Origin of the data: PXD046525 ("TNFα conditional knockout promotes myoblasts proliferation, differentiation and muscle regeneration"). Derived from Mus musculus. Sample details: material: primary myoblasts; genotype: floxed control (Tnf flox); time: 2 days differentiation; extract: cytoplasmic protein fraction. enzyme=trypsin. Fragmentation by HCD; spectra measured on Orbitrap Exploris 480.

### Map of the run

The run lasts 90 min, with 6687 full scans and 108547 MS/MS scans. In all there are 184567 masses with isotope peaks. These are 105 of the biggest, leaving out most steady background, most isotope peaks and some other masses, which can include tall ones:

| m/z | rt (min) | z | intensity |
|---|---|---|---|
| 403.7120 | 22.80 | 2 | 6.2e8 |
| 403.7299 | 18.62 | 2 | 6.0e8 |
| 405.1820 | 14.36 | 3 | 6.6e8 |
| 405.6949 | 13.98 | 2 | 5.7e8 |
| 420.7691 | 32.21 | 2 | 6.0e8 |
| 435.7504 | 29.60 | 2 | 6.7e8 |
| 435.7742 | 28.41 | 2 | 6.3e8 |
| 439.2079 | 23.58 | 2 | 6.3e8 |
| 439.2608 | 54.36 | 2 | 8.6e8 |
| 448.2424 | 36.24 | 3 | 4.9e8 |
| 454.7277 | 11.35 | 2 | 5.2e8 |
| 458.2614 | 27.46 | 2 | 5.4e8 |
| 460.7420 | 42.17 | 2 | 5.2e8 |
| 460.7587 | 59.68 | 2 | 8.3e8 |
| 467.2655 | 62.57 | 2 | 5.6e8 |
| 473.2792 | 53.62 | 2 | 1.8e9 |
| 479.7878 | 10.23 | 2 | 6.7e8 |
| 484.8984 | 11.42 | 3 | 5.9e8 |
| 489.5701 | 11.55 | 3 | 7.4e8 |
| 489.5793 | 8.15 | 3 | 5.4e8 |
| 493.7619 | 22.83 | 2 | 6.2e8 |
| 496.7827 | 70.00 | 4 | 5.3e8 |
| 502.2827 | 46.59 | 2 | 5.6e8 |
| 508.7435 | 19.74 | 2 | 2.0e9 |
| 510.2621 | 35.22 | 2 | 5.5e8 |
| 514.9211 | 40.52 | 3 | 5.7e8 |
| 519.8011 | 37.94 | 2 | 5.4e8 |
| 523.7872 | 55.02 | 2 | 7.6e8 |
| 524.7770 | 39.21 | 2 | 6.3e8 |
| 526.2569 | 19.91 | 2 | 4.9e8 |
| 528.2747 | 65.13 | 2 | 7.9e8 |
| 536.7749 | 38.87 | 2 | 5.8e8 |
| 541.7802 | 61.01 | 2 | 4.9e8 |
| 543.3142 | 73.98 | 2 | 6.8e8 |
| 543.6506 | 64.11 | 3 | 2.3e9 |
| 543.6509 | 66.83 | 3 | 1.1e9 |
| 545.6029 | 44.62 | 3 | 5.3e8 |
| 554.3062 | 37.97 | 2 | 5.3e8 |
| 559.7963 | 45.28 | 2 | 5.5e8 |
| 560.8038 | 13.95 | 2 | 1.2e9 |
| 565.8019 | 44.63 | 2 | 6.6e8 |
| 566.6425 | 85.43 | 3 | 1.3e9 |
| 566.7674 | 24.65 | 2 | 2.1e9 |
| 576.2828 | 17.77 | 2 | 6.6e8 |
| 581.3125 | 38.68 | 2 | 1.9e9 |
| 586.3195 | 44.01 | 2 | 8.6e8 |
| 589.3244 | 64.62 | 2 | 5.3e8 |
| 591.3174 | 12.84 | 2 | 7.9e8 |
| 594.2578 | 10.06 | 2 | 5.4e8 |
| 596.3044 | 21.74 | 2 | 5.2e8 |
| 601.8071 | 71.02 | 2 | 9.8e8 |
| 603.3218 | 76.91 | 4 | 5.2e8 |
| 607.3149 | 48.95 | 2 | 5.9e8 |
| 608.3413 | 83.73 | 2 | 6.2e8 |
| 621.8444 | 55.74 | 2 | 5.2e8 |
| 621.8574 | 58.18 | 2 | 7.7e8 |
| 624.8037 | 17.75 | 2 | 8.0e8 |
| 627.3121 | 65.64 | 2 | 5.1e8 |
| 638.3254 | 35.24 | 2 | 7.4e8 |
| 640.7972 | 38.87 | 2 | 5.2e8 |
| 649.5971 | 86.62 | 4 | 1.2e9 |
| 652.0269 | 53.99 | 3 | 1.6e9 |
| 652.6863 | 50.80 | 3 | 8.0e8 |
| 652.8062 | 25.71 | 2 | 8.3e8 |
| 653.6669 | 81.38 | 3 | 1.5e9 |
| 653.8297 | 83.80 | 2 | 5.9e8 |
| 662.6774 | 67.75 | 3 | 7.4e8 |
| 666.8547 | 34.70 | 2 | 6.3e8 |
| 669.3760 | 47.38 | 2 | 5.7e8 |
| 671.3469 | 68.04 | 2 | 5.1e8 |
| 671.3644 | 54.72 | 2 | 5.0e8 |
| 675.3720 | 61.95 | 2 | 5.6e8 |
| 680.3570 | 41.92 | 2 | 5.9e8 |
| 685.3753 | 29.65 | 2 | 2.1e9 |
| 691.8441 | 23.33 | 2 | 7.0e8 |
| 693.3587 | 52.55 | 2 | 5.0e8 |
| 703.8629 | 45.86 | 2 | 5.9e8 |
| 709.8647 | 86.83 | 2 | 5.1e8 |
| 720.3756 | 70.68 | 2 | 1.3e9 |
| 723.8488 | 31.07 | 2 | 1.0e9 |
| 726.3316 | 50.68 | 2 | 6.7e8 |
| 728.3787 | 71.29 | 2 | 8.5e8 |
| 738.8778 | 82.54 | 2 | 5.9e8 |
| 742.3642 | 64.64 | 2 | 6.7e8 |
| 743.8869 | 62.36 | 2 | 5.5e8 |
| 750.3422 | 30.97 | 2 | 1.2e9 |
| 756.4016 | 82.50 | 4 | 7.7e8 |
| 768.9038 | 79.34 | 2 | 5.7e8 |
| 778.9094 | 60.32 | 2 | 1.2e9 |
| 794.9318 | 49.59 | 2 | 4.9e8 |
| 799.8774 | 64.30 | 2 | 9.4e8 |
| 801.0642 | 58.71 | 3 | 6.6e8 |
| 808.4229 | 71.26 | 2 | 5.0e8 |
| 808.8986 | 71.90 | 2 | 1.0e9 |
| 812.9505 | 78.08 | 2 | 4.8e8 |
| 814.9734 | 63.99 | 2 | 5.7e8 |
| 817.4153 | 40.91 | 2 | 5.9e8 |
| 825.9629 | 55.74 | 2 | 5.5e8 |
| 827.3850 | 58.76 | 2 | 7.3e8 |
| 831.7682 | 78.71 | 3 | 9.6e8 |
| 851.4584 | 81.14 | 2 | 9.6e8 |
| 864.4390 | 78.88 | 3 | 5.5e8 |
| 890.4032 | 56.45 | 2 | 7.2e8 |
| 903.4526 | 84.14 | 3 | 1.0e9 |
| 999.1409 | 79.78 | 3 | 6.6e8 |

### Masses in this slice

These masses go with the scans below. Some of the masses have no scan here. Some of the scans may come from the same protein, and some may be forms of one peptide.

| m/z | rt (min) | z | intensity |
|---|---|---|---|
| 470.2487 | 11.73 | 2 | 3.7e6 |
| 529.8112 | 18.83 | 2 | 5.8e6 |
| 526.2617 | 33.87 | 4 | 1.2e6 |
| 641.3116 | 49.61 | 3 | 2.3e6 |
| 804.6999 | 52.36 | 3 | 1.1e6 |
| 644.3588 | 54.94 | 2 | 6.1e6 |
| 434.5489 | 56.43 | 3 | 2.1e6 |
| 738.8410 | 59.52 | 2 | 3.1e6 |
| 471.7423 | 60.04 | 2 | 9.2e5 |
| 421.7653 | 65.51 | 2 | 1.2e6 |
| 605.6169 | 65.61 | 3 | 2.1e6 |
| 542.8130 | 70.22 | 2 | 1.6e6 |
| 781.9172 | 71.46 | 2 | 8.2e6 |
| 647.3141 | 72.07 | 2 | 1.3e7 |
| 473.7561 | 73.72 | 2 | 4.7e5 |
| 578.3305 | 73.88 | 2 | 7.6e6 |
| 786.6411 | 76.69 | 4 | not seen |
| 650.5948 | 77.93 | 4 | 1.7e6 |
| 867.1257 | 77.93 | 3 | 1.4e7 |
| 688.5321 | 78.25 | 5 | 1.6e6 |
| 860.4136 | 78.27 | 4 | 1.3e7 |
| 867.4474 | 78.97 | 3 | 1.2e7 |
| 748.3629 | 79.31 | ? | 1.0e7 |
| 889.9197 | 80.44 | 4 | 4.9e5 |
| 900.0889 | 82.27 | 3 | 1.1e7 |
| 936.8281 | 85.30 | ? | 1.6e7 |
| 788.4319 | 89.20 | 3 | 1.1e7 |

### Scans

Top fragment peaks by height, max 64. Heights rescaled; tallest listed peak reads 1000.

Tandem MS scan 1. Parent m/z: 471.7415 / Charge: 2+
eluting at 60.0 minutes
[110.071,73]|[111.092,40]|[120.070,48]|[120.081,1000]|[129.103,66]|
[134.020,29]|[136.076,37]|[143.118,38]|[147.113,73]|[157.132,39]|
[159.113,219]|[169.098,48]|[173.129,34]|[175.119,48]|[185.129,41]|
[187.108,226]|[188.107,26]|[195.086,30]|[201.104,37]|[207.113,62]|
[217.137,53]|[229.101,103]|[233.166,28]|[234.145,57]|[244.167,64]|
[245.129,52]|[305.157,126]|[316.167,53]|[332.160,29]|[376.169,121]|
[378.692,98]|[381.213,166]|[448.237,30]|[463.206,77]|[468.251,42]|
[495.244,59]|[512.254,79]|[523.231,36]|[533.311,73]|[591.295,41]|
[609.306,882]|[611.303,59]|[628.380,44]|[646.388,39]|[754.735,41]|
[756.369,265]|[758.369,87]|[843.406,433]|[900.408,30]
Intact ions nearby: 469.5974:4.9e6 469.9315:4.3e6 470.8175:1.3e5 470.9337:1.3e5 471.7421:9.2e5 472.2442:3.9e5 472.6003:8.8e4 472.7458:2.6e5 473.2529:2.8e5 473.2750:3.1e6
Labelled peaks:
- 120.08: immonium F
- 129.10: y1-H2O
- 147.11: y1
- 159.11: a2
- 169.10: b2-H2O
- 187.11: b2
- 201.10: internal PM-CO
- 229.10: internal PM
- 234.15: y2
- 245.13: internal FP
- 305.16: y5^2+
- 316.17: b3-H2O
- 332.16: internal SFP
- 376.17: internal FPM
- 378.69: y6^2+
- 381.21: y3
- 512.25: y4
- 591.30: y5-H2O
- 609.31: y5
- 756.37: y6
- 843.41: y7
Top candidate: VSFPMFSK
Estimated probability: 0.99
From: Glutathione peroxidase 7 (Gpx7, Q99LJ6)

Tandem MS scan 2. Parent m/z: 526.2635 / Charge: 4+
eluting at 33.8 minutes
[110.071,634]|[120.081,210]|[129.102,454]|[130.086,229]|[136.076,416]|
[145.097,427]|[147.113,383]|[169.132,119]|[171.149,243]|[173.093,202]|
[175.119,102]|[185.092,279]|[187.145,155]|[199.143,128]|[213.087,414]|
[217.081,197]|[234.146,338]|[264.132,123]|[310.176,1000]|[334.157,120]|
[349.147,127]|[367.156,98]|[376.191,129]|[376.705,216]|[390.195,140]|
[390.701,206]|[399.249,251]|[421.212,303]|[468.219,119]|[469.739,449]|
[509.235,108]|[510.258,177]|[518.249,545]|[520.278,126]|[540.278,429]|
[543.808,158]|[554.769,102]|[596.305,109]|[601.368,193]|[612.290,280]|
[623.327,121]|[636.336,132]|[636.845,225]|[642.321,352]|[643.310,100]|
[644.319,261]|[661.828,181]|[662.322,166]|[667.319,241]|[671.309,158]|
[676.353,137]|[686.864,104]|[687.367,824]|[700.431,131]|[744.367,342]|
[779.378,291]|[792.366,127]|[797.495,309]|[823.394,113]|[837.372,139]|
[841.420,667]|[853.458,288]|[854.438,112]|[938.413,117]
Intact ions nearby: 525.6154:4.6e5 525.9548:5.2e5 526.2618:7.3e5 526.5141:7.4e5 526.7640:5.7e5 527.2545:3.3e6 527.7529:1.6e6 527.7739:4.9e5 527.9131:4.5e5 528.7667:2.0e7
Labelled peaks:
- 110.07: immonium H
- 120.08: immonium F
- 129.10: y1-H2O
- 130.09: y1-NH3
- 136.08: immonium Y
- 145.10: a2
- 147.11: y1
- 173.09: b2
- 234.15: y2
- 334.16: b6^2+
- 390.70: b7^2+
- 510.26: y4
- 554.77: y9^2+
- 612.29: y10^2+
- 661.83: y11^2+
- 667.32: b6
Top candidate: TANKDHLVN[Deamidated]AYNHLFESK
Estimated probability: 0.75
Not ruled out: TANKDHLVNAYN[Deamidated]HLFESK (0.15)
The doubt is over which residue is modified.
From: Peptidyl-prolyl cis-trans isomerase FKBP3 (Fkbp3, Q62446)

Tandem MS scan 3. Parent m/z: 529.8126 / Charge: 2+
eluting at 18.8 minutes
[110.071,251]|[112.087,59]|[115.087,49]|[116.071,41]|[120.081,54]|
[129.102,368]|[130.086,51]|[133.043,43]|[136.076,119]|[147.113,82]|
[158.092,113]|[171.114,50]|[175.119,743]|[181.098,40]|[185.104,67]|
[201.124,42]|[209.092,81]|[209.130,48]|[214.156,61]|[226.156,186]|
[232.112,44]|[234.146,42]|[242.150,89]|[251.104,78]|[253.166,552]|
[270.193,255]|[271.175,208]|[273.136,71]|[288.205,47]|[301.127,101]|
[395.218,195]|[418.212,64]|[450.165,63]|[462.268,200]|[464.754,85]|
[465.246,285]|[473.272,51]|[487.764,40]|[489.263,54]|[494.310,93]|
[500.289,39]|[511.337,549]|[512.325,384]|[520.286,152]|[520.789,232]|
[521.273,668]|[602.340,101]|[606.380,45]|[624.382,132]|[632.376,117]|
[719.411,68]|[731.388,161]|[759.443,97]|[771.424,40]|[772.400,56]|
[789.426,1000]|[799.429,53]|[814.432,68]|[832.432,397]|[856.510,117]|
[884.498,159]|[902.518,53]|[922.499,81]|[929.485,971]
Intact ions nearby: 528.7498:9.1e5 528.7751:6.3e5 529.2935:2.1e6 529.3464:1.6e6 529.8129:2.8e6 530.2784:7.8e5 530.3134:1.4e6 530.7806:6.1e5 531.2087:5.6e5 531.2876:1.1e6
Labelled peaks:
- 112.09: immonium R-NH3
- 158.09: y1-NH3
- 175.12: y1
- 253.17: b2-NH3
- 270.19: b2
- 271.18: y2-NH3
- 288.21: y2
- 395.22: y6^2+
- 494.31: b4-NH3
- 511.34: b4
- 771.42: b6
- 772.40: y6-NH3
- 789.43: y6
- 856.51: a7
- 884.50: b7
- 902.52: y7
Top candidate: RIQLEMLR
Estimated probability: 0.75
From: Protein FAM50B (Fam50b, Q9WTJ8), if the peptide is right
Likely also present: KPTEIQWR, 2+, precursor 529.29. Ions: b2 226.16, y4 602.34, y5 731.39, y6 832.43, y7 929.49

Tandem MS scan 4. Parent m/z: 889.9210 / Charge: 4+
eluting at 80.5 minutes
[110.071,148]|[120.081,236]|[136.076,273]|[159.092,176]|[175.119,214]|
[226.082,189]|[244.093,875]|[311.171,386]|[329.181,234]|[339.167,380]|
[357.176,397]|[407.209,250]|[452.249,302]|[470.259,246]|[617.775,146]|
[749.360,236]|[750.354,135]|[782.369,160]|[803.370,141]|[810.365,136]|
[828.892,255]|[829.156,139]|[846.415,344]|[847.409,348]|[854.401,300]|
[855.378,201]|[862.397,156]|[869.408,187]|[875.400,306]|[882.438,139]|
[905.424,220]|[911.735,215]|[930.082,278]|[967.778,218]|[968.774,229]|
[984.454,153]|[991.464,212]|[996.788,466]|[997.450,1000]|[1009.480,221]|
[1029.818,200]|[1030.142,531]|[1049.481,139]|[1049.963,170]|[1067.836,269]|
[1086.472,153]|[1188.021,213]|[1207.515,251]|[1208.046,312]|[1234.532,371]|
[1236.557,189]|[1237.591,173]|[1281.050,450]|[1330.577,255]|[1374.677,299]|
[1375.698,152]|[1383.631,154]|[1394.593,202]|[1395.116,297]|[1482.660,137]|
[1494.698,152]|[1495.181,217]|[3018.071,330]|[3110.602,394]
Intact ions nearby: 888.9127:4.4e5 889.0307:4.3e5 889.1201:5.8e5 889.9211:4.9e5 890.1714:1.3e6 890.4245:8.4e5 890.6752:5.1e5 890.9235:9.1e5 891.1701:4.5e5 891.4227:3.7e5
Labelled peaks:
- 110.07: immonium H
- 120.08: immonium F
- 136.08: immonium Y
- 175.12: y1
- 226.08: b2-H2O
- 244.09: b2
- 329.18: a3
- 339.17: b3-H2O
- 357.18: b3
- 452.25: b4-H2O
- 470.26: b4
- 617.78: y10^2+
- 810.37: y13^2+
- 829.16: y29^4+
- 875.40: y7
- 930.08: y24^3+
- 967.78: y25^3+
- 996.79: y26^3+
- 1029.82: y27^3+
- 1188.02: y19^2+
- 1234.53: y10
- 1281.05: y21^2+
- 1330.58: y22^2+
- 1394.59: y24^2+
- 1482.66: y12
- 1494.70: y26^2+
Top candidate: ENILVSLGAVGEGFHNYHHTFPFDYSASEYR
Estimated probability: 0.90
From: Acyl-CoA desaturase 1 (Scd1, P13516)

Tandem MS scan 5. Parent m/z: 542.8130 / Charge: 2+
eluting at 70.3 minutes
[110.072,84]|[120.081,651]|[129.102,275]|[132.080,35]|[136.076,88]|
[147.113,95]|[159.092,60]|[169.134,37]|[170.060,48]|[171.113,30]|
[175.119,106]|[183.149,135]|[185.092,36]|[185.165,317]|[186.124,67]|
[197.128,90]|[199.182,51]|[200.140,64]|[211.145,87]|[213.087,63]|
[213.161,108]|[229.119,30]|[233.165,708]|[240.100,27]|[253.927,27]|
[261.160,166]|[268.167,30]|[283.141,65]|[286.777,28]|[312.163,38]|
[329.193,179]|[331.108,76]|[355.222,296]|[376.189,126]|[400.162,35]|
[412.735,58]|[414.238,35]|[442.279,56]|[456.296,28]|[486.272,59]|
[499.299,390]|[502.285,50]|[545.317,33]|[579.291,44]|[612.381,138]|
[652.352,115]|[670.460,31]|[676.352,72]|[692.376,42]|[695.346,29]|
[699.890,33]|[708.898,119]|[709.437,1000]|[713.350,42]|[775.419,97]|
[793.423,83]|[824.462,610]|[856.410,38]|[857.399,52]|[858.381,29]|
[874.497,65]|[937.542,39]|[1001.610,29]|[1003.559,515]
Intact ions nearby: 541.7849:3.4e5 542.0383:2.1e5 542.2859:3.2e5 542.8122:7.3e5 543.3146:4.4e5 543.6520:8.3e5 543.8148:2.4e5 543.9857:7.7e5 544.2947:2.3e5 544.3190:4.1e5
Labelled peaks:
- 120.08: immonium F
- 171.11: internal LG
- 175.12: y1
- 183.15: internal PL-CO
- 185.09: internal DP-CO
- 211.15: internal PL
- 213.09: internal DP
- 229.12: internal ID
- 233.17: a2
- 261.16: b2
- 268.17: internal PLG
- 329.19: y3
- 355.22: y7^2+
- 376.19: b3
- 412.74: y8^2+
- 442.28: y4
- 499.30: y5
- 612.38: y6
- 709.44: y7
- 824.46: y8
- 937.54: y9
Top candidate: FIDPLGLPGR
Estimated probability: 0.99
From: N-acetylated-alpha-linked acidic dipeptidase 2 (Naalad2, Q9CZR2) (or a close relative)

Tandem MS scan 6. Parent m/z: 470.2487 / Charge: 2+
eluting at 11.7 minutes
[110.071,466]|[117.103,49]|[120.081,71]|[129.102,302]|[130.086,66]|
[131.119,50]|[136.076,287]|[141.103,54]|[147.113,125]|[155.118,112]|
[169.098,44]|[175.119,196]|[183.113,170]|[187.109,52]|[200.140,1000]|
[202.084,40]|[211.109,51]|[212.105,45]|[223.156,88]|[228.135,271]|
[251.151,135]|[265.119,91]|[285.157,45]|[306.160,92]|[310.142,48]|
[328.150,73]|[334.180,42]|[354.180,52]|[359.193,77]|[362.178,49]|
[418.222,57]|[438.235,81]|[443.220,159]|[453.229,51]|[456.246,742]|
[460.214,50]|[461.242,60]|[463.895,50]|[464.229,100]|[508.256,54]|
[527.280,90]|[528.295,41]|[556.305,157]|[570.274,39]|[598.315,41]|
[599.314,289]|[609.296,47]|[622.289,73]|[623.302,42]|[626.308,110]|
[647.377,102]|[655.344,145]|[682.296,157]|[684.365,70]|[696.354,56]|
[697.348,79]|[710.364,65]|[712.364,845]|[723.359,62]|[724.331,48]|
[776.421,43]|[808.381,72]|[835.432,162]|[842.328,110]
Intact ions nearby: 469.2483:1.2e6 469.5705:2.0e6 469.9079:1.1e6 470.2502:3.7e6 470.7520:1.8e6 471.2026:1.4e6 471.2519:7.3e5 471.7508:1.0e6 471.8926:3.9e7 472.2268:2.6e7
Labelled peaks:
- 129.10: y1-H2O
- 130.09: y1-NH3
- 141.10: internal AP-CO
- 147.11: y1
- 169.10: internal AP
- 200.14: a2
- 211.11: b2-NH3
- 228.14: b2
- 285.16: b3
- 310.14: internal PPD
- 359.19: y3
- 438.24: y4-H2O
- 456.25: y4
- 461.24: precursor-H2O^2+
- 527.28: y5
- 598.32: y6
- 655.34: y7
- 712.36: y8
Top candidate: NLGGAAPPDK
Estimated probability: 0.99
From: N-acetylated-alpha-linked acidic dipeptidase 2 (Naalad2, Q9CZR2)

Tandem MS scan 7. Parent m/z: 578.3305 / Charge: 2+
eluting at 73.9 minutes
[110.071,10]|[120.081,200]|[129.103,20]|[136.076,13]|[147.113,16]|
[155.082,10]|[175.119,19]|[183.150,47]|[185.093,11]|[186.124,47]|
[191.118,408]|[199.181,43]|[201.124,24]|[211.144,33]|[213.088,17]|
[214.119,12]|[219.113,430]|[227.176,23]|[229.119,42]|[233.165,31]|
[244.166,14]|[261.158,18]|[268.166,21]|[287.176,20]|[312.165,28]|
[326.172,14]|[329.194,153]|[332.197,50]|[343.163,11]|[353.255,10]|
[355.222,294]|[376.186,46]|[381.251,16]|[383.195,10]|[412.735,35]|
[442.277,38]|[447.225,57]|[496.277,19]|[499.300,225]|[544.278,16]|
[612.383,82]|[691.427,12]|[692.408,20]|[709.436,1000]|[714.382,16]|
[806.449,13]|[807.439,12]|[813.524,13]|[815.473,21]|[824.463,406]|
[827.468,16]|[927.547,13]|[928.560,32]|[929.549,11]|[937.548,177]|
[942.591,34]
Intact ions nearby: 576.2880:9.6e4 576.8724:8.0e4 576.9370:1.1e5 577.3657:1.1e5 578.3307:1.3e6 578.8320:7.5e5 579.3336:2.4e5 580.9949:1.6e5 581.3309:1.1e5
Against scan 5, this peptide measures about 71.04 Da heavier. Recurring here: scan 5's y4, y5, y6, y7, y7^2+, y8, y8^2+ and y9. Moved by the same mass: scan 5's b2 to 332.20 (b3 here), b3 to 447.23 (b4 here).
Labelled peaks:
- 120.08: immonium F
- 155.08: internal PG
- 175.12: y1
- 183.15: internal PL-CO
- 185.09: internal DP-CO
- 191.12: a2
- 201.12: internal ID-CO
- 211.14: internal PL
- 213.09: internal DP
- 219.11: b2
- 229.12: internal ID
- 233.17: internal FI-CO
- 261.16: internal FI
- 268.17: internal PLG
- 312.17: y3-NH3
- 326.17: internal IDP
- 329.19: y3
- 332.20: b3
- 355.22: y7^2+
- 376.19: internal FID
- 381.25: internal PLGL
- 383.20: internal DPLG
- 412.74: y8^2+
- 442.28: y4
- 447.23: b4
- 499.30: y5
- 544.28: b5
- 612.38: y6
- 692.41: y7-NH3
- 709.44: y7
- 714.38: b7
- 806.45: y8-H2O
- 807.44: y8-NH3
- 824.46: y8
- 827.47: b8
- 937.55: y9
Top candidate: AFIDPLGLPGR
Estimated probability: 0.99
From: N-acetylated-alpha-linked acidic dipeptidase 2 (Naalad2, Q9CZR2) (or a close relative)

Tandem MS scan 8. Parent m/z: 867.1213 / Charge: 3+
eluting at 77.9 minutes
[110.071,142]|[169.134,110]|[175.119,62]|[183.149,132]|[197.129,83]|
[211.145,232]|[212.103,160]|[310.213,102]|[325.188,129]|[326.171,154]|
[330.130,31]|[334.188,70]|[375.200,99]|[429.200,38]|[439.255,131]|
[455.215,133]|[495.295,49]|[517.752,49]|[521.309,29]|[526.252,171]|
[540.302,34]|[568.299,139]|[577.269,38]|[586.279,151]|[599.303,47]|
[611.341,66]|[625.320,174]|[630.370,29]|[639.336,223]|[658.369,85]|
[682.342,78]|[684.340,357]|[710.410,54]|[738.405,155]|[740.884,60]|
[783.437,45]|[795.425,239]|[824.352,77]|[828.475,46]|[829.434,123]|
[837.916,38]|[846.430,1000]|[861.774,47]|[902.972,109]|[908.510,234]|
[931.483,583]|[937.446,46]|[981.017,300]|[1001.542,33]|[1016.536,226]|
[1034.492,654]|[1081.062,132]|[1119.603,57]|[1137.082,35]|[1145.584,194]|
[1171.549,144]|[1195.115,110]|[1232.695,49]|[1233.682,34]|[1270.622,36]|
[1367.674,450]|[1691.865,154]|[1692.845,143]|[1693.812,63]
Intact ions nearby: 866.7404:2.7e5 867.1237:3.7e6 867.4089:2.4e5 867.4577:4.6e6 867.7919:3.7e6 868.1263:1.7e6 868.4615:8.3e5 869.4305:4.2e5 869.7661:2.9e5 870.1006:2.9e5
Labelled peaks:
- 110.07: immonium H
- 169.13: internal PV-CO
- 175.12: y1
- 183.15: a2
- 197.13: internal PV
- 211.15: b2
- 212.10: internal PN
- 310.21: b3
- 325.19: internal IPN
- 326.17: internal PVE
- 330.13: internal EEA
- 334.19: internal PVH
- 375.20: y3
- 429.20: internal VEEA
- 439.26: b4
- 455.22: internal PVEE
- 517.75: y9^2+
- 521.31: internal PNIPV
- 526.25: internal PVEEA
- 540.30: a5
- 568.30: b5
- 577.27: y10-H2O^2+
- 586.28: y10^2+
- 611.34: a6
- 625.32: internal PVEEAV
- 639.34: b6
- 658.37: internal PNIPVH
- 684.34: y12^2+
- 710.41: a7
- 738.41: b7
- 740.88: y13^2+
- 783.44: b15^2+
- 795.43: b8
- 824.35: y7
- 829.43: y23^3+
- 837.92: y15-NH3^2+
- 846.43: y15^2+
- 902.97: y16^2+
- 908.51: b9
- 931.48: y17^2+
- 937.45: y8
- 981.02: y18^2+
- 1016.54: y19^2+
- 1034.49: y9
- 1081.06: y20^2+
- 1119.60: b11
- 1145.58: y21^2+
- 1171.55: y10
- 1195.12: y22^2+
- 1232.70: b12
- 1270.62: y11
- 1367.67: y12
- 1691.87: y15
Top candidate: LPVEEAVGIPNIPVHPIGYNDAER
Estimated probability: 0.95
From: N-acetylated-alpha-linked acidic dipeptidase 2 (Naalad2, Q9CZR2)

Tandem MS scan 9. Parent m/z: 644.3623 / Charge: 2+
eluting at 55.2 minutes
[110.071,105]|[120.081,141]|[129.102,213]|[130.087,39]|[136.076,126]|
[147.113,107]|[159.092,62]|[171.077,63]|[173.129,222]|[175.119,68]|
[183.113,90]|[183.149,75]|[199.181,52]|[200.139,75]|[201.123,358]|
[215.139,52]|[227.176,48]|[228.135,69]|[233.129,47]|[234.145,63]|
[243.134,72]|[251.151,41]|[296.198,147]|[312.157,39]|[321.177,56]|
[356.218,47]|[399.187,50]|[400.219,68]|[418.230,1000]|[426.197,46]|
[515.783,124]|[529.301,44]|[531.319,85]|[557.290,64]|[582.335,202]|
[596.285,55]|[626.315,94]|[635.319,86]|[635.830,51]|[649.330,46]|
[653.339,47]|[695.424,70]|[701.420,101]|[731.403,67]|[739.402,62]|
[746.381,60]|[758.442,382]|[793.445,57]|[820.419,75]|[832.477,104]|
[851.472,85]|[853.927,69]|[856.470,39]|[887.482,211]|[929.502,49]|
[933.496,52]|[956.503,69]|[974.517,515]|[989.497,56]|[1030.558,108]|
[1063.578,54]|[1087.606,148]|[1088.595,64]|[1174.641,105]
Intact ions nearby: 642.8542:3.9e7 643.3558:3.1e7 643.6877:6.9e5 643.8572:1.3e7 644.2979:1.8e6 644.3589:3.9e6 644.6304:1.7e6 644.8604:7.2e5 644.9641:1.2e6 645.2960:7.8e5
Labelled peaks:
- 129.10: y1-H2O
- 130.09: y1-NH3
- 147.11: y1
- 173.13: a2
- 183.11: b2-H2O
- 199.18: internal LI-CO
- 201.12: b2
- 227.18: internal LI
- 228.14: internal GGL
- 234.15: y2
- 296.20: b3-H2O
- 321.18: y3
- 400.22: y4-H2O
- 418.23: y4
- 531.32: y5
- 626.32: b7-H2O
- 701.42: y7
- 739.40: b8-H2O
- 758.44: y8
- 887.48: y9
- 956.50: y10-H2O
- 974.52: y10
- 1087.61: y11
- 1174.64: y12
Top candidate: LSLSEGGLIPSSK
Estimated probability: 0.99
From: Charged multivesicular body protein 7 (Chmp7, Q8R1T1)

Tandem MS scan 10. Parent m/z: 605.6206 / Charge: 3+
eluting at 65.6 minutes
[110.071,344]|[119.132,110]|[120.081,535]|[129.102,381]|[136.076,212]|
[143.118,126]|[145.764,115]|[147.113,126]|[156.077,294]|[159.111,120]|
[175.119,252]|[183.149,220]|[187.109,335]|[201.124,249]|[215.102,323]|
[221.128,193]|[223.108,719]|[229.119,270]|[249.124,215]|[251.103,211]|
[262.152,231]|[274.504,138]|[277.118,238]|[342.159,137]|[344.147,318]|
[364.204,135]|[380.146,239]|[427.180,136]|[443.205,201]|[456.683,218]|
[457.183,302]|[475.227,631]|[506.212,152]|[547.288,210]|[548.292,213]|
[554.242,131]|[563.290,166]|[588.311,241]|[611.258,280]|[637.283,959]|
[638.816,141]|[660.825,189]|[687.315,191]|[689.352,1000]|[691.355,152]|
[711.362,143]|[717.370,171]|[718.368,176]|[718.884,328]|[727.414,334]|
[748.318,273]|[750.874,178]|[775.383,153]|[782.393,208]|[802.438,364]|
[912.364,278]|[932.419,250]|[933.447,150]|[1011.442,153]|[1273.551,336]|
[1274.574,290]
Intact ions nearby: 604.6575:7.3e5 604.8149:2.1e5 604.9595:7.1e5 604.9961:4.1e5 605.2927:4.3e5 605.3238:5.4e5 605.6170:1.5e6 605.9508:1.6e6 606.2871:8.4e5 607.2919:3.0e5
Labelled peaks: no assignments
Top candidate: no confident match

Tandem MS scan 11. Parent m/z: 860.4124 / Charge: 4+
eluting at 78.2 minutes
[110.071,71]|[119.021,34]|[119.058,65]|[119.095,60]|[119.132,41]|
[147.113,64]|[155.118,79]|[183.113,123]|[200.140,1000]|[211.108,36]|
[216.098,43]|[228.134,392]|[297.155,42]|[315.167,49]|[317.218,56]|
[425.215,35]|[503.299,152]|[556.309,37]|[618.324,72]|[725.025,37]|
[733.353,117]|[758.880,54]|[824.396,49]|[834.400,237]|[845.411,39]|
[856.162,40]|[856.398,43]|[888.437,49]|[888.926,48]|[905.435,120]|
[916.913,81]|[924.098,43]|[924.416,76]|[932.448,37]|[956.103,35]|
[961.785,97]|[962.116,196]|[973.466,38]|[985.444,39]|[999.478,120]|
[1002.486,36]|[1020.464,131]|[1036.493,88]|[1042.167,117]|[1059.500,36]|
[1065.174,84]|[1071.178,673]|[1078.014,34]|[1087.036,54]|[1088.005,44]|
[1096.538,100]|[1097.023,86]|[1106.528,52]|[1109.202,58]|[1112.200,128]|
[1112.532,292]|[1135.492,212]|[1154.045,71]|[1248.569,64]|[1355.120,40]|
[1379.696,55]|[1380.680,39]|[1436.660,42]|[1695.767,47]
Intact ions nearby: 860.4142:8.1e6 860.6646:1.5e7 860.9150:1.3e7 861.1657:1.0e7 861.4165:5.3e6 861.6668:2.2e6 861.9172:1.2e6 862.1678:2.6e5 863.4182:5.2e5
Labelled peaks:
- 110.07: immonium H
- 147.11: y1
- 200.14: a2
- 211.11: b2-NH3
- 216.10: internal SQ
- 228.13: b2
- 297.16: b3-H2O
- 315.17: b3
- 317.22: y3
- 425.22: b4-H2O
- 503.30: y4
- 556.31: b5
- 618.32: y5
- 733.35: y6
- 834.40: y7
- 845.41: b22^3+
- 856.16: precursor-NH3^4+
- 905.44: y8
- 916.91: y16^2+
- 924.10: y24^3+
- 961.79: y25^3+
- 962.12: y25^3+ iso1
- 985.44: y17^2+
- 999.48: y26^3+
- 1020.46: y9
- 1036.49: b18-H2O^2+
- 1042.17: y27^3+
- 1071.18: y28^3+
- 1087.04: b19-H2O^2+
- 1135.49: y10
- 1248.57: y11
- 1436.66: y13
- 1695.77: y15
Top candidate: NLSQILSDREEIAHHMQSTLDDATDDWGIK
Estimated probability: 0.99
From: Stomatin (Stom, P54116)

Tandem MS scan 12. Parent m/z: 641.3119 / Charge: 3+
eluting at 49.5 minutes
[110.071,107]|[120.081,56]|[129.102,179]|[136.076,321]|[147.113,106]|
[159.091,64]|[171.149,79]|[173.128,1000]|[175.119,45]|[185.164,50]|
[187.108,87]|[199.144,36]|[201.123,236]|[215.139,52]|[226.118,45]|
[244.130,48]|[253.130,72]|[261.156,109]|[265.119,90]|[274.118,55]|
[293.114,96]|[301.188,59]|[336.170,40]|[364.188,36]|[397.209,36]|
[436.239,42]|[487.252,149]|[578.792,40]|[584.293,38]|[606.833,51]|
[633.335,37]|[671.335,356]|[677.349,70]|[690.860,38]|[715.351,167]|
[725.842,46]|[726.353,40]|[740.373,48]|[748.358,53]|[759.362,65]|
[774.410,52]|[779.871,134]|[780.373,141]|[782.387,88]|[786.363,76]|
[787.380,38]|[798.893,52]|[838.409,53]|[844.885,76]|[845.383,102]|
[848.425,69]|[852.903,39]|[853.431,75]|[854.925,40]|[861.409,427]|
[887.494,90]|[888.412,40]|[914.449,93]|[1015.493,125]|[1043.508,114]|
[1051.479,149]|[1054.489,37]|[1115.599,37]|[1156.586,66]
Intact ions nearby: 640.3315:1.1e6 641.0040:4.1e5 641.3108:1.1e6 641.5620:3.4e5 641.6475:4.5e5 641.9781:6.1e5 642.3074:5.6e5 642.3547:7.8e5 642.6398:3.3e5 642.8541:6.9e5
Labelled peaks:
- 129.10: y1-H2O
- 136.08: immonium Y
- 147.11: y1
- 159.09: immonium W
- 173.13: a2
- 201.12: b2
- 244.13: y4^2+
- 261.16: y2
- 265.12: internal YE-CO
- 274.12: internal SW
- 293.11: internal YE
- 336.17: y6^2+
- 364.19: b3
- 487.25: y4
- 578.79: y10^2+
- 671.34: y6
- 715.35: y12^2+
- 779.87: y13^2+
- 780.37: y13^2+ iso1
- 786.36: y7
- 852.90: y14-NH3^2+
- 861.41: y14^2+
- 888.41: b15^2+
- 914.45: y8
- 1043.51: y9
- 1156.59: y10
Top candidate: SLYESWLEKDPSPENK
Estimated probability: 0.99
From: N-acetylated-alpha-linked acidic dipeptidase 2 (Naalad2, Q9CZR2)

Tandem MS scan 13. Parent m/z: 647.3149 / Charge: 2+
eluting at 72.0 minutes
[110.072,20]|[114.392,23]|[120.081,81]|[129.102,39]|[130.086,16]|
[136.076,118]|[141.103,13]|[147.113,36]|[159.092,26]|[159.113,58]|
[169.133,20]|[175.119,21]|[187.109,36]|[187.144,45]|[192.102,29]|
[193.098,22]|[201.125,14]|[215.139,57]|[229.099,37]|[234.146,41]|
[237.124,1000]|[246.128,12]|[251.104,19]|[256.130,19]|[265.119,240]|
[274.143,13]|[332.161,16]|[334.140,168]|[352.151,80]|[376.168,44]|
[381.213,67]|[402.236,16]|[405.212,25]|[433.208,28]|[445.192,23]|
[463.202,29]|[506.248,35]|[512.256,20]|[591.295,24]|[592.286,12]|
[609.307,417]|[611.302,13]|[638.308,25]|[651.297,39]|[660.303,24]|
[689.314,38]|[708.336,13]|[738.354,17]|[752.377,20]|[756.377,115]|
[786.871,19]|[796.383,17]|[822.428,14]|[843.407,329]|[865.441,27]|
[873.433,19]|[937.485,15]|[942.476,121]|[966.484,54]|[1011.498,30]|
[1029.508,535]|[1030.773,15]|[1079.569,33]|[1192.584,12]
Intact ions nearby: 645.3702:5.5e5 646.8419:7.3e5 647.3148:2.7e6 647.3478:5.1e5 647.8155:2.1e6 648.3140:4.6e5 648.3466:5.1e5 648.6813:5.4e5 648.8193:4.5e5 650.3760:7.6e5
Relative to scan 1, the neutral mass is about 351.15 Da heavier. The peaks in common include that scan's y1, y2, y3, y4, y5, y6 and y7.
Labelled peaks:
- 120.08: immonium F
- 129.10: y1-H2O
- 130.09: y1-NH3
- 136.08: immonium Y
- 147.11: y1
- 159.11: internal SV-CO
- 187.11: internal SV
- 229.10: internal PM
- 234.15: y2
- 237.12: a2
- 251.10: internal YS
- 265.12: b2
- 332.16: internal SFP
- 334.14: b3-H2O
- 352.15: b3
- 376.17: internal FPM
- 381.21: y3
- 433.21: b4-H2O
- 463.20: internal SFPM
- 506.25: y9-H2O^2+
- 512.26: y4
- 591.30: y5-H2O
- 592.29: y5-NH3
- 609.31: y5
- 638.31: precursor-H2O^2+
- 756.38: y6
- 843.41: y7
- 942.48: y8
- 1011.50: y9-H2O
- 1029.51: y9
Top candidate: TYSVSFPMFSK
Estimated probability: 0.99
From: Glutathione peroxidase 7 (Gpx7, Q99LJ6)

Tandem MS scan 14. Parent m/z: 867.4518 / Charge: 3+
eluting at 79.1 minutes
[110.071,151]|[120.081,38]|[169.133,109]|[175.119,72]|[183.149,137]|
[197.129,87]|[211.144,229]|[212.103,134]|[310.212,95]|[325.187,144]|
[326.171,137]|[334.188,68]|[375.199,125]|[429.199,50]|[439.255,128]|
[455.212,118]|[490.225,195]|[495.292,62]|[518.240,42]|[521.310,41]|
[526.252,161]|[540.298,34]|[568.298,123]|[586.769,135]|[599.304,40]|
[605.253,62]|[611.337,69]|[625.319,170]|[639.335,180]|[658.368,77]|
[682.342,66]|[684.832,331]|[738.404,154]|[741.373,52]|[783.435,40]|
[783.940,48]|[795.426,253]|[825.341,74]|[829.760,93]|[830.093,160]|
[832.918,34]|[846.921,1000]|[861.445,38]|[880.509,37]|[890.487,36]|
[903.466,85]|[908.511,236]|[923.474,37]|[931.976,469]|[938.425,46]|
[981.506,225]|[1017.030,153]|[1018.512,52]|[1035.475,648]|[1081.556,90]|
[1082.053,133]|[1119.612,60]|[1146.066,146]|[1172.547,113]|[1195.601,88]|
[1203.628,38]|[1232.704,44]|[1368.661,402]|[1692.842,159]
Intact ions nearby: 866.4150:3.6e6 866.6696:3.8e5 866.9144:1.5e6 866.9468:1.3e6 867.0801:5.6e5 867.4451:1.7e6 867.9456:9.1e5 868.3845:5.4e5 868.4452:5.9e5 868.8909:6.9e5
Relative to scan 8, this peptide measures about 0.99 Da heavier. The peaks in common include scan 8's b6, b7, b8, b9, b11, b15^2+, y1 and y3. Moved by the same mass, divided by the ion's charge: that scan's y7 to 825.34, y8 to 938.43, y9 to 1035.48, y9^2+ to 518.24, y10 to 1172.55.
Labelled peaks:
- 110.07: immonium H
- 169.13: internal PV-CO
- 175.12: y1
- 183.15: a2
- 197.13: internal PV
- 211.14: b2
- 212.10: internal PN
- 310.21: b3
- 325.19: internal IPN
- 326.17: internal PVE
- 334.19: internal PVH
- 375.20: y3
- 429.20: internal VEEA
- 439.26: b4
- 455.21: internal PVEE
- 490.23: y4
- 518.24: y9^2+
- 521.31: internal PNIPV
- 526.25: internal PVEEA
- 568.30: b5
- 586.77: y10^2+
- 605.25: y5
- 611.34: a6
- 625.32: internal PVEEAV
- 639.34: b6
- 658.37: internal PNIPVH
- 684.83: y12^2+
- 738.40: b7
- 741.37: y13^2+
- 783.44: b15^2+
- 783.94: b15^2+ iso1
- 795.43: b8
- 825.34: y7
- 829.76: y23^3+
- 830.09: y23^3+ iso1
- 846.92: y15^2+
- 861.45: precursor-H2O^3+
- 880.51: a9
- 903.47: y16^2+
- 908.51: b9
- 931.98: y17^2+
- 938.43: y8
- 981.51: y18^2+
- 1017.03: y19^2+
- 1035.48: y9
- 1081.56: y20^2+
- 1082.05: y20^2+ iso1
- 1119.61: b11
- 1146.07: y21^2+
- 1172.55: y10
- 1195.60: y22^2+
- 1368.66: y12
- 1692.84: y15
Top candidate: LPVEEAVGIPNIPVHPIGYN[Deamidated]DAER
Estimated probability: 0.95
From: N-acetylated-alpha-linked acidic dipeptidase 2 (Naalad2, Q9CZR2)

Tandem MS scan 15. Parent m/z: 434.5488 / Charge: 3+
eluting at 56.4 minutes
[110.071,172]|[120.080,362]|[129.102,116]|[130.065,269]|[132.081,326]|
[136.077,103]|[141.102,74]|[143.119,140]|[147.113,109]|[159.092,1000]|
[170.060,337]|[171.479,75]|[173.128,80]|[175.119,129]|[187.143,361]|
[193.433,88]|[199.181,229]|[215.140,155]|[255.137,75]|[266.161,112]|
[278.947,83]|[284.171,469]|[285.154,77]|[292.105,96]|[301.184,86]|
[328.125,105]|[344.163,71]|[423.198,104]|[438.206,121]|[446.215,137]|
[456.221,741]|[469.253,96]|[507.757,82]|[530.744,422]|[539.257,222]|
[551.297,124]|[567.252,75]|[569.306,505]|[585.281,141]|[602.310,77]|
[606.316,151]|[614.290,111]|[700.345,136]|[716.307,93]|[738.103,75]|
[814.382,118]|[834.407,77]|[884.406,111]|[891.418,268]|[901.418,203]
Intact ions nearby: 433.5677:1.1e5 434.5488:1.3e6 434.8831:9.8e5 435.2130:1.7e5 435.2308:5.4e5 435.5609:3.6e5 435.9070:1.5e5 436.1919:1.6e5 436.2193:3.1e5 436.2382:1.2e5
Labelled peaks:
- 110.07: immonium H
- 129.10: y1-H2O
- 147.11: y1
- 159.09: immonium W
- 187.14: internal TL-CO
- 215.14: internal TL
- 266.16: y2-H2O
- 284.17: y2
- 285.15: y5^2+
- 423.20: internal LGDH
- 438.21: y4-H2O
- 456.22: y4
- 507.76: y9^2+
- 551.30: y5-H2O
- 569.31: y5
- 700.35: y6
- 716.31: b6-NH3
- 814.38: y7
- 884.41: y8-NH3
- 901.42: y8
Top candidate: WTLSNMLGDHK
Estimated probability: 0.99
From: Charged multivesicular body protein 7 (Chmp7, Q8R1T1)

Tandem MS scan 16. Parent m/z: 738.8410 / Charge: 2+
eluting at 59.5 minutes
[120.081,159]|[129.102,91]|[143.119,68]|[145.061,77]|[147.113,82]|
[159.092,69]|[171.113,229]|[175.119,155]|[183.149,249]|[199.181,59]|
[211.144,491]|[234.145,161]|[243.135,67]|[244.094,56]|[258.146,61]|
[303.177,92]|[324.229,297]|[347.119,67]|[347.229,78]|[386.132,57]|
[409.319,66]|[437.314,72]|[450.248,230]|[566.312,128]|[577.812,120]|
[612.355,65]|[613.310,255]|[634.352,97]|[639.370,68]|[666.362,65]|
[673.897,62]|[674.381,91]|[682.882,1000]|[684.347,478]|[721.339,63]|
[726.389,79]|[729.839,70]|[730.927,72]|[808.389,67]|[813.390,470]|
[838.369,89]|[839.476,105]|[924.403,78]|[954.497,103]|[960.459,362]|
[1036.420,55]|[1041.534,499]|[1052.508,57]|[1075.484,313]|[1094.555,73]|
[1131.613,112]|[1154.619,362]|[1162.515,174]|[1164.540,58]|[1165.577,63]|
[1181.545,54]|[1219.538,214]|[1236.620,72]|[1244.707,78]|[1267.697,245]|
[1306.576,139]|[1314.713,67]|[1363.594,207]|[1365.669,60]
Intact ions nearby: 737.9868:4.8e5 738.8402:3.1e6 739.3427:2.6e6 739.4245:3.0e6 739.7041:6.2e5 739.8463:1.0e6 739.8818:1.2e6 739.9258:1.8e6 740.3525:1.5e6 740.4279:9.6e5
Labelled peaks:
- 120.08: immonium F
- 143.12: a2
- 171.11: b2
- 175.12: y1
- 258.15: b3
- 303.18: y2
- 347.12: internal SGSD
- 450.25: y3
- 613.31: y4
- 684.35: y5
- 729.84: precursor-H2O^2+
- 813.39: y6
- 960.46: y7
- 1075.48: y8
- 1162.52: y9
- 1219.54: y10
- 1306.58: y11
- 1363.59: y12
Top candidate: LGSGSDFEAYFQR
Estimated probability: 0.99
From: N-acetylated-alpha-linked acidic dipeptidase 2 (Naalad2, Q9CZR2)
Likely also present: IPLLSDLNHQISK, 2+, precursor 739.42. Ions: y1 147.11, b2 211.14, y2 234.15, b3 324.23, y3 347.23, b4 437.31, b6 639.37, y6 726.39, y7 839.48, y8 954.50, y9 1041.53, b10 1131.61, y10 1154.62, b11 1244.71, y11 1267.70

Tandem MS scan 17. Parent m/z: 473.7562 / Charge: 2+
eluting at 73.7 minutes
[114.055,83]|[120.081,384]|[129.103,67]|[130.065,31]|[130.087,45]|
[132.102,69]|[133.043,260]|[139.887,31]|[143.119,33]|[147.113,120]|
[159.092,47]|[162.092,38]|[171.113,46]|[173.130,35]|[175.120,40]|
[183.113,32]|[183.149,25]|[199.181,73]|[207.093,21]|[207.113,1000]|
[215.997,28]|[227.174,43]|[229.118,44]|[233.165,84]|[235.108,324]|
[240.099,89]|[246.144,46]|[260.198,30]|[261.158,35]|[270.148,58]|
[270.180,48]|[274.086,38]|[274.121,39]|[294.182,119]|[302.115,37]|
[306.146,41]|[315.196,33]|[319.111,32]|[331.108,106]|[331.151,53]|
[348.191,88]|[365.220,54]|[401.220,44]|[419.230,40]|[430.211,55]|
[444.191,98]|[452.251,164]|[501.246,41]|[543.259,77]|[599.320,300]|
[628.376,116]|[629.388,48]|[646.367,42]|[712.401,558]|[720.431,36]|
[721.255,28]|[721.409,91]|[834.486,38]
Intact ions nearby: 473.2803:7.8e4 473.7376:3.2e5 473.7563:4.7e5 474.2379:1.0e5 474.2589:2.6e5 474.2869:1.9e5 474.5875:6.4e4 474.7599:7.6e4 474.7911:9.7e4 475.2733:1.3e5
Labelled peaks:
- 120.08: immonium F
- 129.10: y1-H2O
- 130.09: y1-NH3
- 147.11: y1
- 207.11: a2
- 233.17: internal FL-CO
- 235.11: b2
- 261.16: internal FL
- 294.18: y2
- 306.15: internal FSA
- 348.19: b3
- 365.22: y3
- 419.23: internal LFSA
- 452.25: y4
- 599.32: y5
- 712.40: y6
Top candidate: SFLFSAFK
Estimated probability: 0.99
From: Charged multivesicular body protein 7 (Chmp7, Q8R1T1)

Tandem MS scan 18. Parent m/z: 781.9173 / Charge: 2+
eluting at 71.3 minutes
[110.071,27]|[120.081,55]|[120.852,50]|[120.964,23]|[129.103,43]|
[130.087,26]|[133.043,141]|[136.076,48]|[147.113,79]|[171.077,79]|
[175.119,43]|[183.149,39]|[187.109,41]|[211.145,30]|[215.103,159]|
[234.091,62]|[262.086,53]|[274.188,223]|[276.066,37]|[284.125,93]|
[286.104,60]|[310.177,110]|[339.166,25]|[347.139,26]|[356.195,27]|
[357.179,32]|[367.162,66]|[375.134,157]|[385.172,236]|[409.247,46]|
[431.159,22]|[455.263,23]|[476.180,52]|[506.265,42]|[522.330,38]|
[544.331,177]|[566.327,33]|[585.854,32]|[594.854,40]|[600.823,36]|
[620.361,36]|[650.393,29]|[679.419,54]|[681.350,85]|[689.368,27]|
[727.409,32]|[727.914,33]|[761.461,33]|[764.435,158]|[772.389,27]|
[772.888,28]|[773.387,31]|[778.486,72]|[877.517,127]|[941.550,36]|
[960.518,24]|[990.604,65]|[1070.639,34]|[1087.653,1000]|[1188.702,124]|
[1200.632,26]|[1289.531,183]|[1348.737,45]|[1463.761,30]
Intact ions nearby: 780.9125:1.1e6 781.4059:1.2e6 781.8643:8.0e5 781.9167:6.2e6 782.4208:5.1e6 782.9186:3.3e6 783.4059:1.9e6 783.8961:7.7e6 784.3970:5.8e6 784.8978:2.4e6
Labelled peaks:
- 129.10: y1-H2O
- 130.09: y1-NH3
- 133.04: immonium C(cam)
- 136.08: immonium Y
- 147.11: y1
- 183.15: internal PL-CO
- 187.11: a2
- 211.15: internal PL
- 215.10: b2
- 234.09: internal C[Carbamidomethyl]T-CO
- 262.09: internal C[Carbamidomethyl]T
- 276.07: internal DC[Carbamidomethyl]
- 310.18: y2
- 347.14: a3
- 356.20: internal LNQ
- 375.13: b3
- 409.25: y3
- 455.26: internal NQLV
- 476.18: b4
- 522.33: y4
- 544.33: y9^2+
- 566.33: internal PLLNQ
- 585.85: y10-H2O^2+
- 594.85: y10^2+
- 650.39: y5
- 679.42: internal PLLNQL
- 764.44: y6
- 877.52: y7
- 990.60: y8
- 1087.65: y9
- 1188.70: y10
- 1348.74: y11
- 1463.76: y12
Top candidate: VDC[Carbamidomethyl]TPLLNQLVYK
Estimated probability: 0.99
From: N-acetylated-alpha-linked acidic dipeptidase 2 (Naalad2, Q9CZR2)

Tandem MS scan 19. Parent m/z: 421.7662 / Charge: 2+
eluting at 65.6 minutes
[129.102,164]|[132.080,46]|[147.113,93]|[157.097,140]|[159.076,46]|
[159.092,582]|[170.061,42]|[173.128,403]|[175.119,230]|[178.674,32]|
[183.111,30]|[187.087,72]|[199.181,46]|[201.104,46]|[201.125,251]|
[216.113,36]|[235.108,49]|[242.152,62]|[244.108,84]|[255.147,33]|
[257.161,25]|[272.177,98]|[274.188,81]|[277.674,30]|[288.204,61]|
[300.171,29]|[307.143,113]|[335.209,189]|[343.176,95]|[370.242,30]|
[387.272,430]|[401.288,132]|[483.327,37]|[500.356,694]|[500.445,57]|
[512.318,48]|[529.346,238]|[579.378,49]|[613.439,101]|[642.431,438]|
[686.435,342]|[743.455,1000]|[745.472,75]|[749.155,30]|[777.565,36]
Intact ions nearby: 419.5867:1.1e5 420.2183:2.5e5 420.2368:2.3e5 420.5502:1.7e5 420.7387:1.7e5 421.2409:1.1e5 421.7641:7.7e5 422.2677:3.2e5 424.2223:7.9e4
Labelled peaks:
- 129.10: a2
- 157.10: b2
- 159.09: immonium W
- 175.12: y1
- 216.11: internal GW-CO
- 244.11: internal GW
- 257.16: y2-NH3
- 272.18: internal WL-CO
- 274.19: y2
- 300.17: internal WL
- 335.21: y5-NH3^2+
- 343.18: b3
- 370.24: y3-NH3
- 387.27: y3
- 483.33: y4-NH3
- 500.36: y4
- 686.44: y5
- 743.46: y6
Top candidate: VGWLLVR
Estimated probability: 0.99
From: Acyl-CoA desaturase 1 (Scd1, P13516) (or a close relative)

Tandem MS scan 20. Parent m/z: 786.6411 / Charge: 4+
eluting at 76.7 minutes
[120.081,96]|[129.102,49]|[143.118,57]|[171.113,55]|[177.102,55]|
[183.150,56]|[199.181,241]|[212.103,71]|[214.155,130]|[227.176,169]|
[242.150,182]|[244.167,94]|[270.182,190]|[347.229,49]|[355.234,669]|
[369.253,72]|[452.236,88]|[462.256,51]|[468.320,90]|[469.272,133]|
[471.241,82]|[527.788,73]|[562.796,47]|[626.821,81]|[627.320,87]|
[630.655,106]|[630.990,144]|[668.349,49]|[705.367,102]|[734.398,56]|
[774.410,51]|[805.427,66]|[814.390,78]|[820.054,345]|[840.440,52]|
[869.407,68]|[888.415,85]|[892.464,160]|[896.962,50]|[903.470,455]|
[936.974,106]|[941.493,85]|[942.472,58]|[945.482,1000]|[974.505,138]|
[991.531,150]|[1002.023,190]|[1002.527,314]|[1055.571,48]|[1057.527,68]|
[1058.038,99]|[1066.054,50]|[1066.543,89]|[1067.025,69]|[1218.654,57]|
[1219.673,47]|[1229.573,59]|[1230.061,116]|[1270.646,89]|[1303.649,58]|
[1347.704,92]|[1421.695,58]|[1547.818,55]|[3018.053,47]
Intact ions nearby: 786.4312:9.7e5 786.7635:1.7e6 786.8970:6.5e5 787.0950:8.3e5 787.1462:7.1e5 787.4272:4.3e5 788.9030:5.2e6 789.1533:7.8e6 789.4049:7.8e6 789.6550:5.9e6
Labelled peaks: no assignments
Top candidate: unidentified
A peptide near this m/z would explain some peaks: LLQLPNMTVENIVSAHQPQPK, 3+, precursor 786.43. Ions: b2 227.18, y2 244.17, b3 355.23, b4 468.32, y6 734.40, y7 805.43, y8 892.46, y9 991.53, y11 1218.65, y12 1347.70, y14 1547.82

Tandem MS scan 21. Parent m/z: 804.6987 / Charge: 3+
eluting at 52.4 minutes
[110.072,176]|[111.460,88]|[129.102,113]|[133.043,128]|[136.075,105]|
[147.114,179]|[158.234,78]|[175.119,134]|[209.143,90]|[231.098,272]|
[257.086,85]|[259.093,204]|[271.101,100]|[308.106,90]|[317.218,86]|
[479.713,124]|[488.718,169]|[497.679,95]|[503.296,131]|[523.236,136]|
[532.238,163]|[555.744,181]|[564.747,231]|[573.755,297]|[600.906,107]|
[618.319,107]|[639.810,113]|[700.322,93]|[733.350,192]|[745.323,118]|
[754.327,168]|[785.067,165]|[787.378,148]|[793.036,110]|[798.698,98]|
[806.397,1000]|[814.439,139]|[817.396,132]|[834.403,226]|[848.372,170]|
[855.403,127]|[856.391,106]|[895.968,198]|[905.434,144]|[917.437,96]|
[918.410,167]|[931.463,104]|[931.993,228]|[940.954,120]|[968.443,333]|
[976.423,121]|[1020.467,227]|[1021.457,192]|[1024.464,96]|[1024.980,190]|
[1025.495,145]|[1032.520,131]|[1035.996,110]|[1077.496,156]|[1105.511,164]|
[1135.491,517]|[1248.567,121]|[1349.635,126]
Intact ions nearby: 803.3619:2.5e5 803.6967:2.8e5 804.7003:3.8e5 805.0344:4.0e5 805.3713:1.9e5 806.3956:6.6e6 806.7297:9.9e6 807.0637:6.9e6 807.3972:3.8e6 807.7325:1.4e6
Against scan 11, this peptide measures about 1026.55 Da lighter. The peaks in common include scan 11's y4, y5, y6, y7, y8, y9, y10 and y11.
Labelled peaks:
- 110.07: immonium H
- 129.10: y1-H2O
- 147.11: y1
- 231.10: a2
- 259.09: b2
- 317.22: y3
- 479.71: b8-H2O^2+
- 488.72: b8^2+
- 503.30: y4
- 523.24: b9-H2O^2+
- 532.24: b9^2+
- 573.76: b10-H2O^2+
- 618.32: y5
- 733.35: y6
- 745.32: b13-H2O^2+
- 754.33: b13^2+
- 798.70: precursor-H2O^3+
- 834.40: y7
- 848.37: b7
- 905.43: y8
- 976.42: b8
- 1020.47: y9
- 1077.50: y19^2+
- 1135.49: y10
- 1248.57: y11
- 1349.64: y12
Top candidate: EEIAHHMQSTLDDATDDWGIK
Estimated probability: 0.99
From: Stomatin (Stom, P54116)

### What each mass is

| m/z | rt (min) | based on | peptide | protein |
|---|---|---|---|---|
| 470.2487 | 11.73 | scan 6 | NLGGAAPPDK | Naalad2 |
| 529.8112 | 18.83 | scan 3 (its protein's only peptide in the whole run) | RIQLEMLR (uncertain) | Fam50b, if the peptide is right (rests on one peptide) |
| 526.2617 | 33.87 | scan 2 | TANKDHLVN[Deamidated]AYNHLFESK (site uncertain) | Fkbp3 |
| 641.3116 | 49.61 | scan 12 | SLYESWLEKDPSPENK | Naalad2 |
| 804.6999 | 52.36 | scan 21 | EEIAHHMQSTLDDATDDWGIK | Stom |
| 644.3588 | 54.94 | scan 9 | LSLSEGGLIPSSK | Chmp7 |
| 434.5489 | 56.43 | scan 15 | WTLSNMLGDHK | Chmp7 |
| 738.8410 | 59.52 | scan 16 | LGSGSDFEAYFQR | Naalad2 |
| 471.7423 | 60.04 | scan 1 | VSFPMFSK | Gpx7 |
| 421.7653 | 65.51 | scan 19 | VGWLLVR | Scd1 (or a close relative) |
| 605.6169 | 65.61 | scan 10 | unassigned | - |
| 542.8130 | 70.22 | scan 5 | FIDPLGLPGR | Naalad2 (or a close relative) |
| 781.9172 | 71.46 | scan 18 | VDC[Carbamidomethyl]TPLLNQLVYK | Naalad2 |
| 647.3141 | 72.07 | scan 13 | TYSVSFPMFSK | Gpx7 |
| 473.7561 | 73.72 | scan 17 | SFLFSAFK | Chmp7 |
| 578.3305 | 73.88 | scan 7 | AFIDPLGLPGR | Naalad2 (or a close relative) |
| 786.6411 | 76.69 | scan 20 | unassigned | - |
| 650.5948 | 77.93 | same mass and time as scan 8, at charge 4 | LPVEEAVGIPNIPVHPIGYNDAER | Naalad2 |
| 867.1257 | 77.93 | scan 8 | LPVEEAVGIPNIPVHPIGYNDAER | Naalad2 |
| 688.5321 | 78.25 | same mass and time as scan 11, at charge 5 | NLSQILSDREEIAHHMQSTLDDATDDWGIK | Stom |
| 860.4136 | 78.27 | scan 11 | NLSQILSDREEIAHHMQSTLDDATDDWGIK | Stom |
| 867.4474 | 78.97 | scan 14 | LPVEEAVGIPNIPVHPIGYN[Deamidated]DAER | Naalad2 |
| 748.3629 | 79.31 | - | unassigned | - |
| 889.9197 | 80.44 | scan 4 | ENILVSLGAVGEGFHNYHHTFPFDYSASEYR | Scd1 |
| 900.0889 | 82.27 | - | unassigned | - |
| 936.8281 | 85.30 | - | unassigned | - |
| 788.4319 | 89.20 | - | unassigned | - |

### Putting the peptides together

- Scans 1 and 13: 2 peptides of Glutathione peroxidase 7 (Gpx7, Q99LJ6). These scans cover residues 106-116 of its 186 residues.
- Scans 4 and 19: 2 peptides of Acyl-CoA desaturase 1 (Scd1, P13516). These scans cover residues 178-184 and 280-310 of its 355 residues. 1 of the peptides could also come from a close relative.
- Scans 5, 6, 7, 8, 12, 14, 16 and 18: 7 peptides of N-acetylated-alpha-linked acidic dipeptidase 2 (Naalad2, Q9CZR2). These scans cover residues 271-294, 298-307, 454-466, 482-497, 505-517 and 664-674 of its 740 residues. 2 of the peptides could also come from a close relative.
- Scans 9, 15 and 17: 3 peptides of Charged multivesicular body protein 7 (Chmp7, Q8R1T1). These scans cover residues 32-39, 133-143 and 429-441 of its 451 residues.
- Scans 11 and 21: 2 peptides of Stomatin (Stom, P54116). These scans cover residues 159-188 of its 284 residues.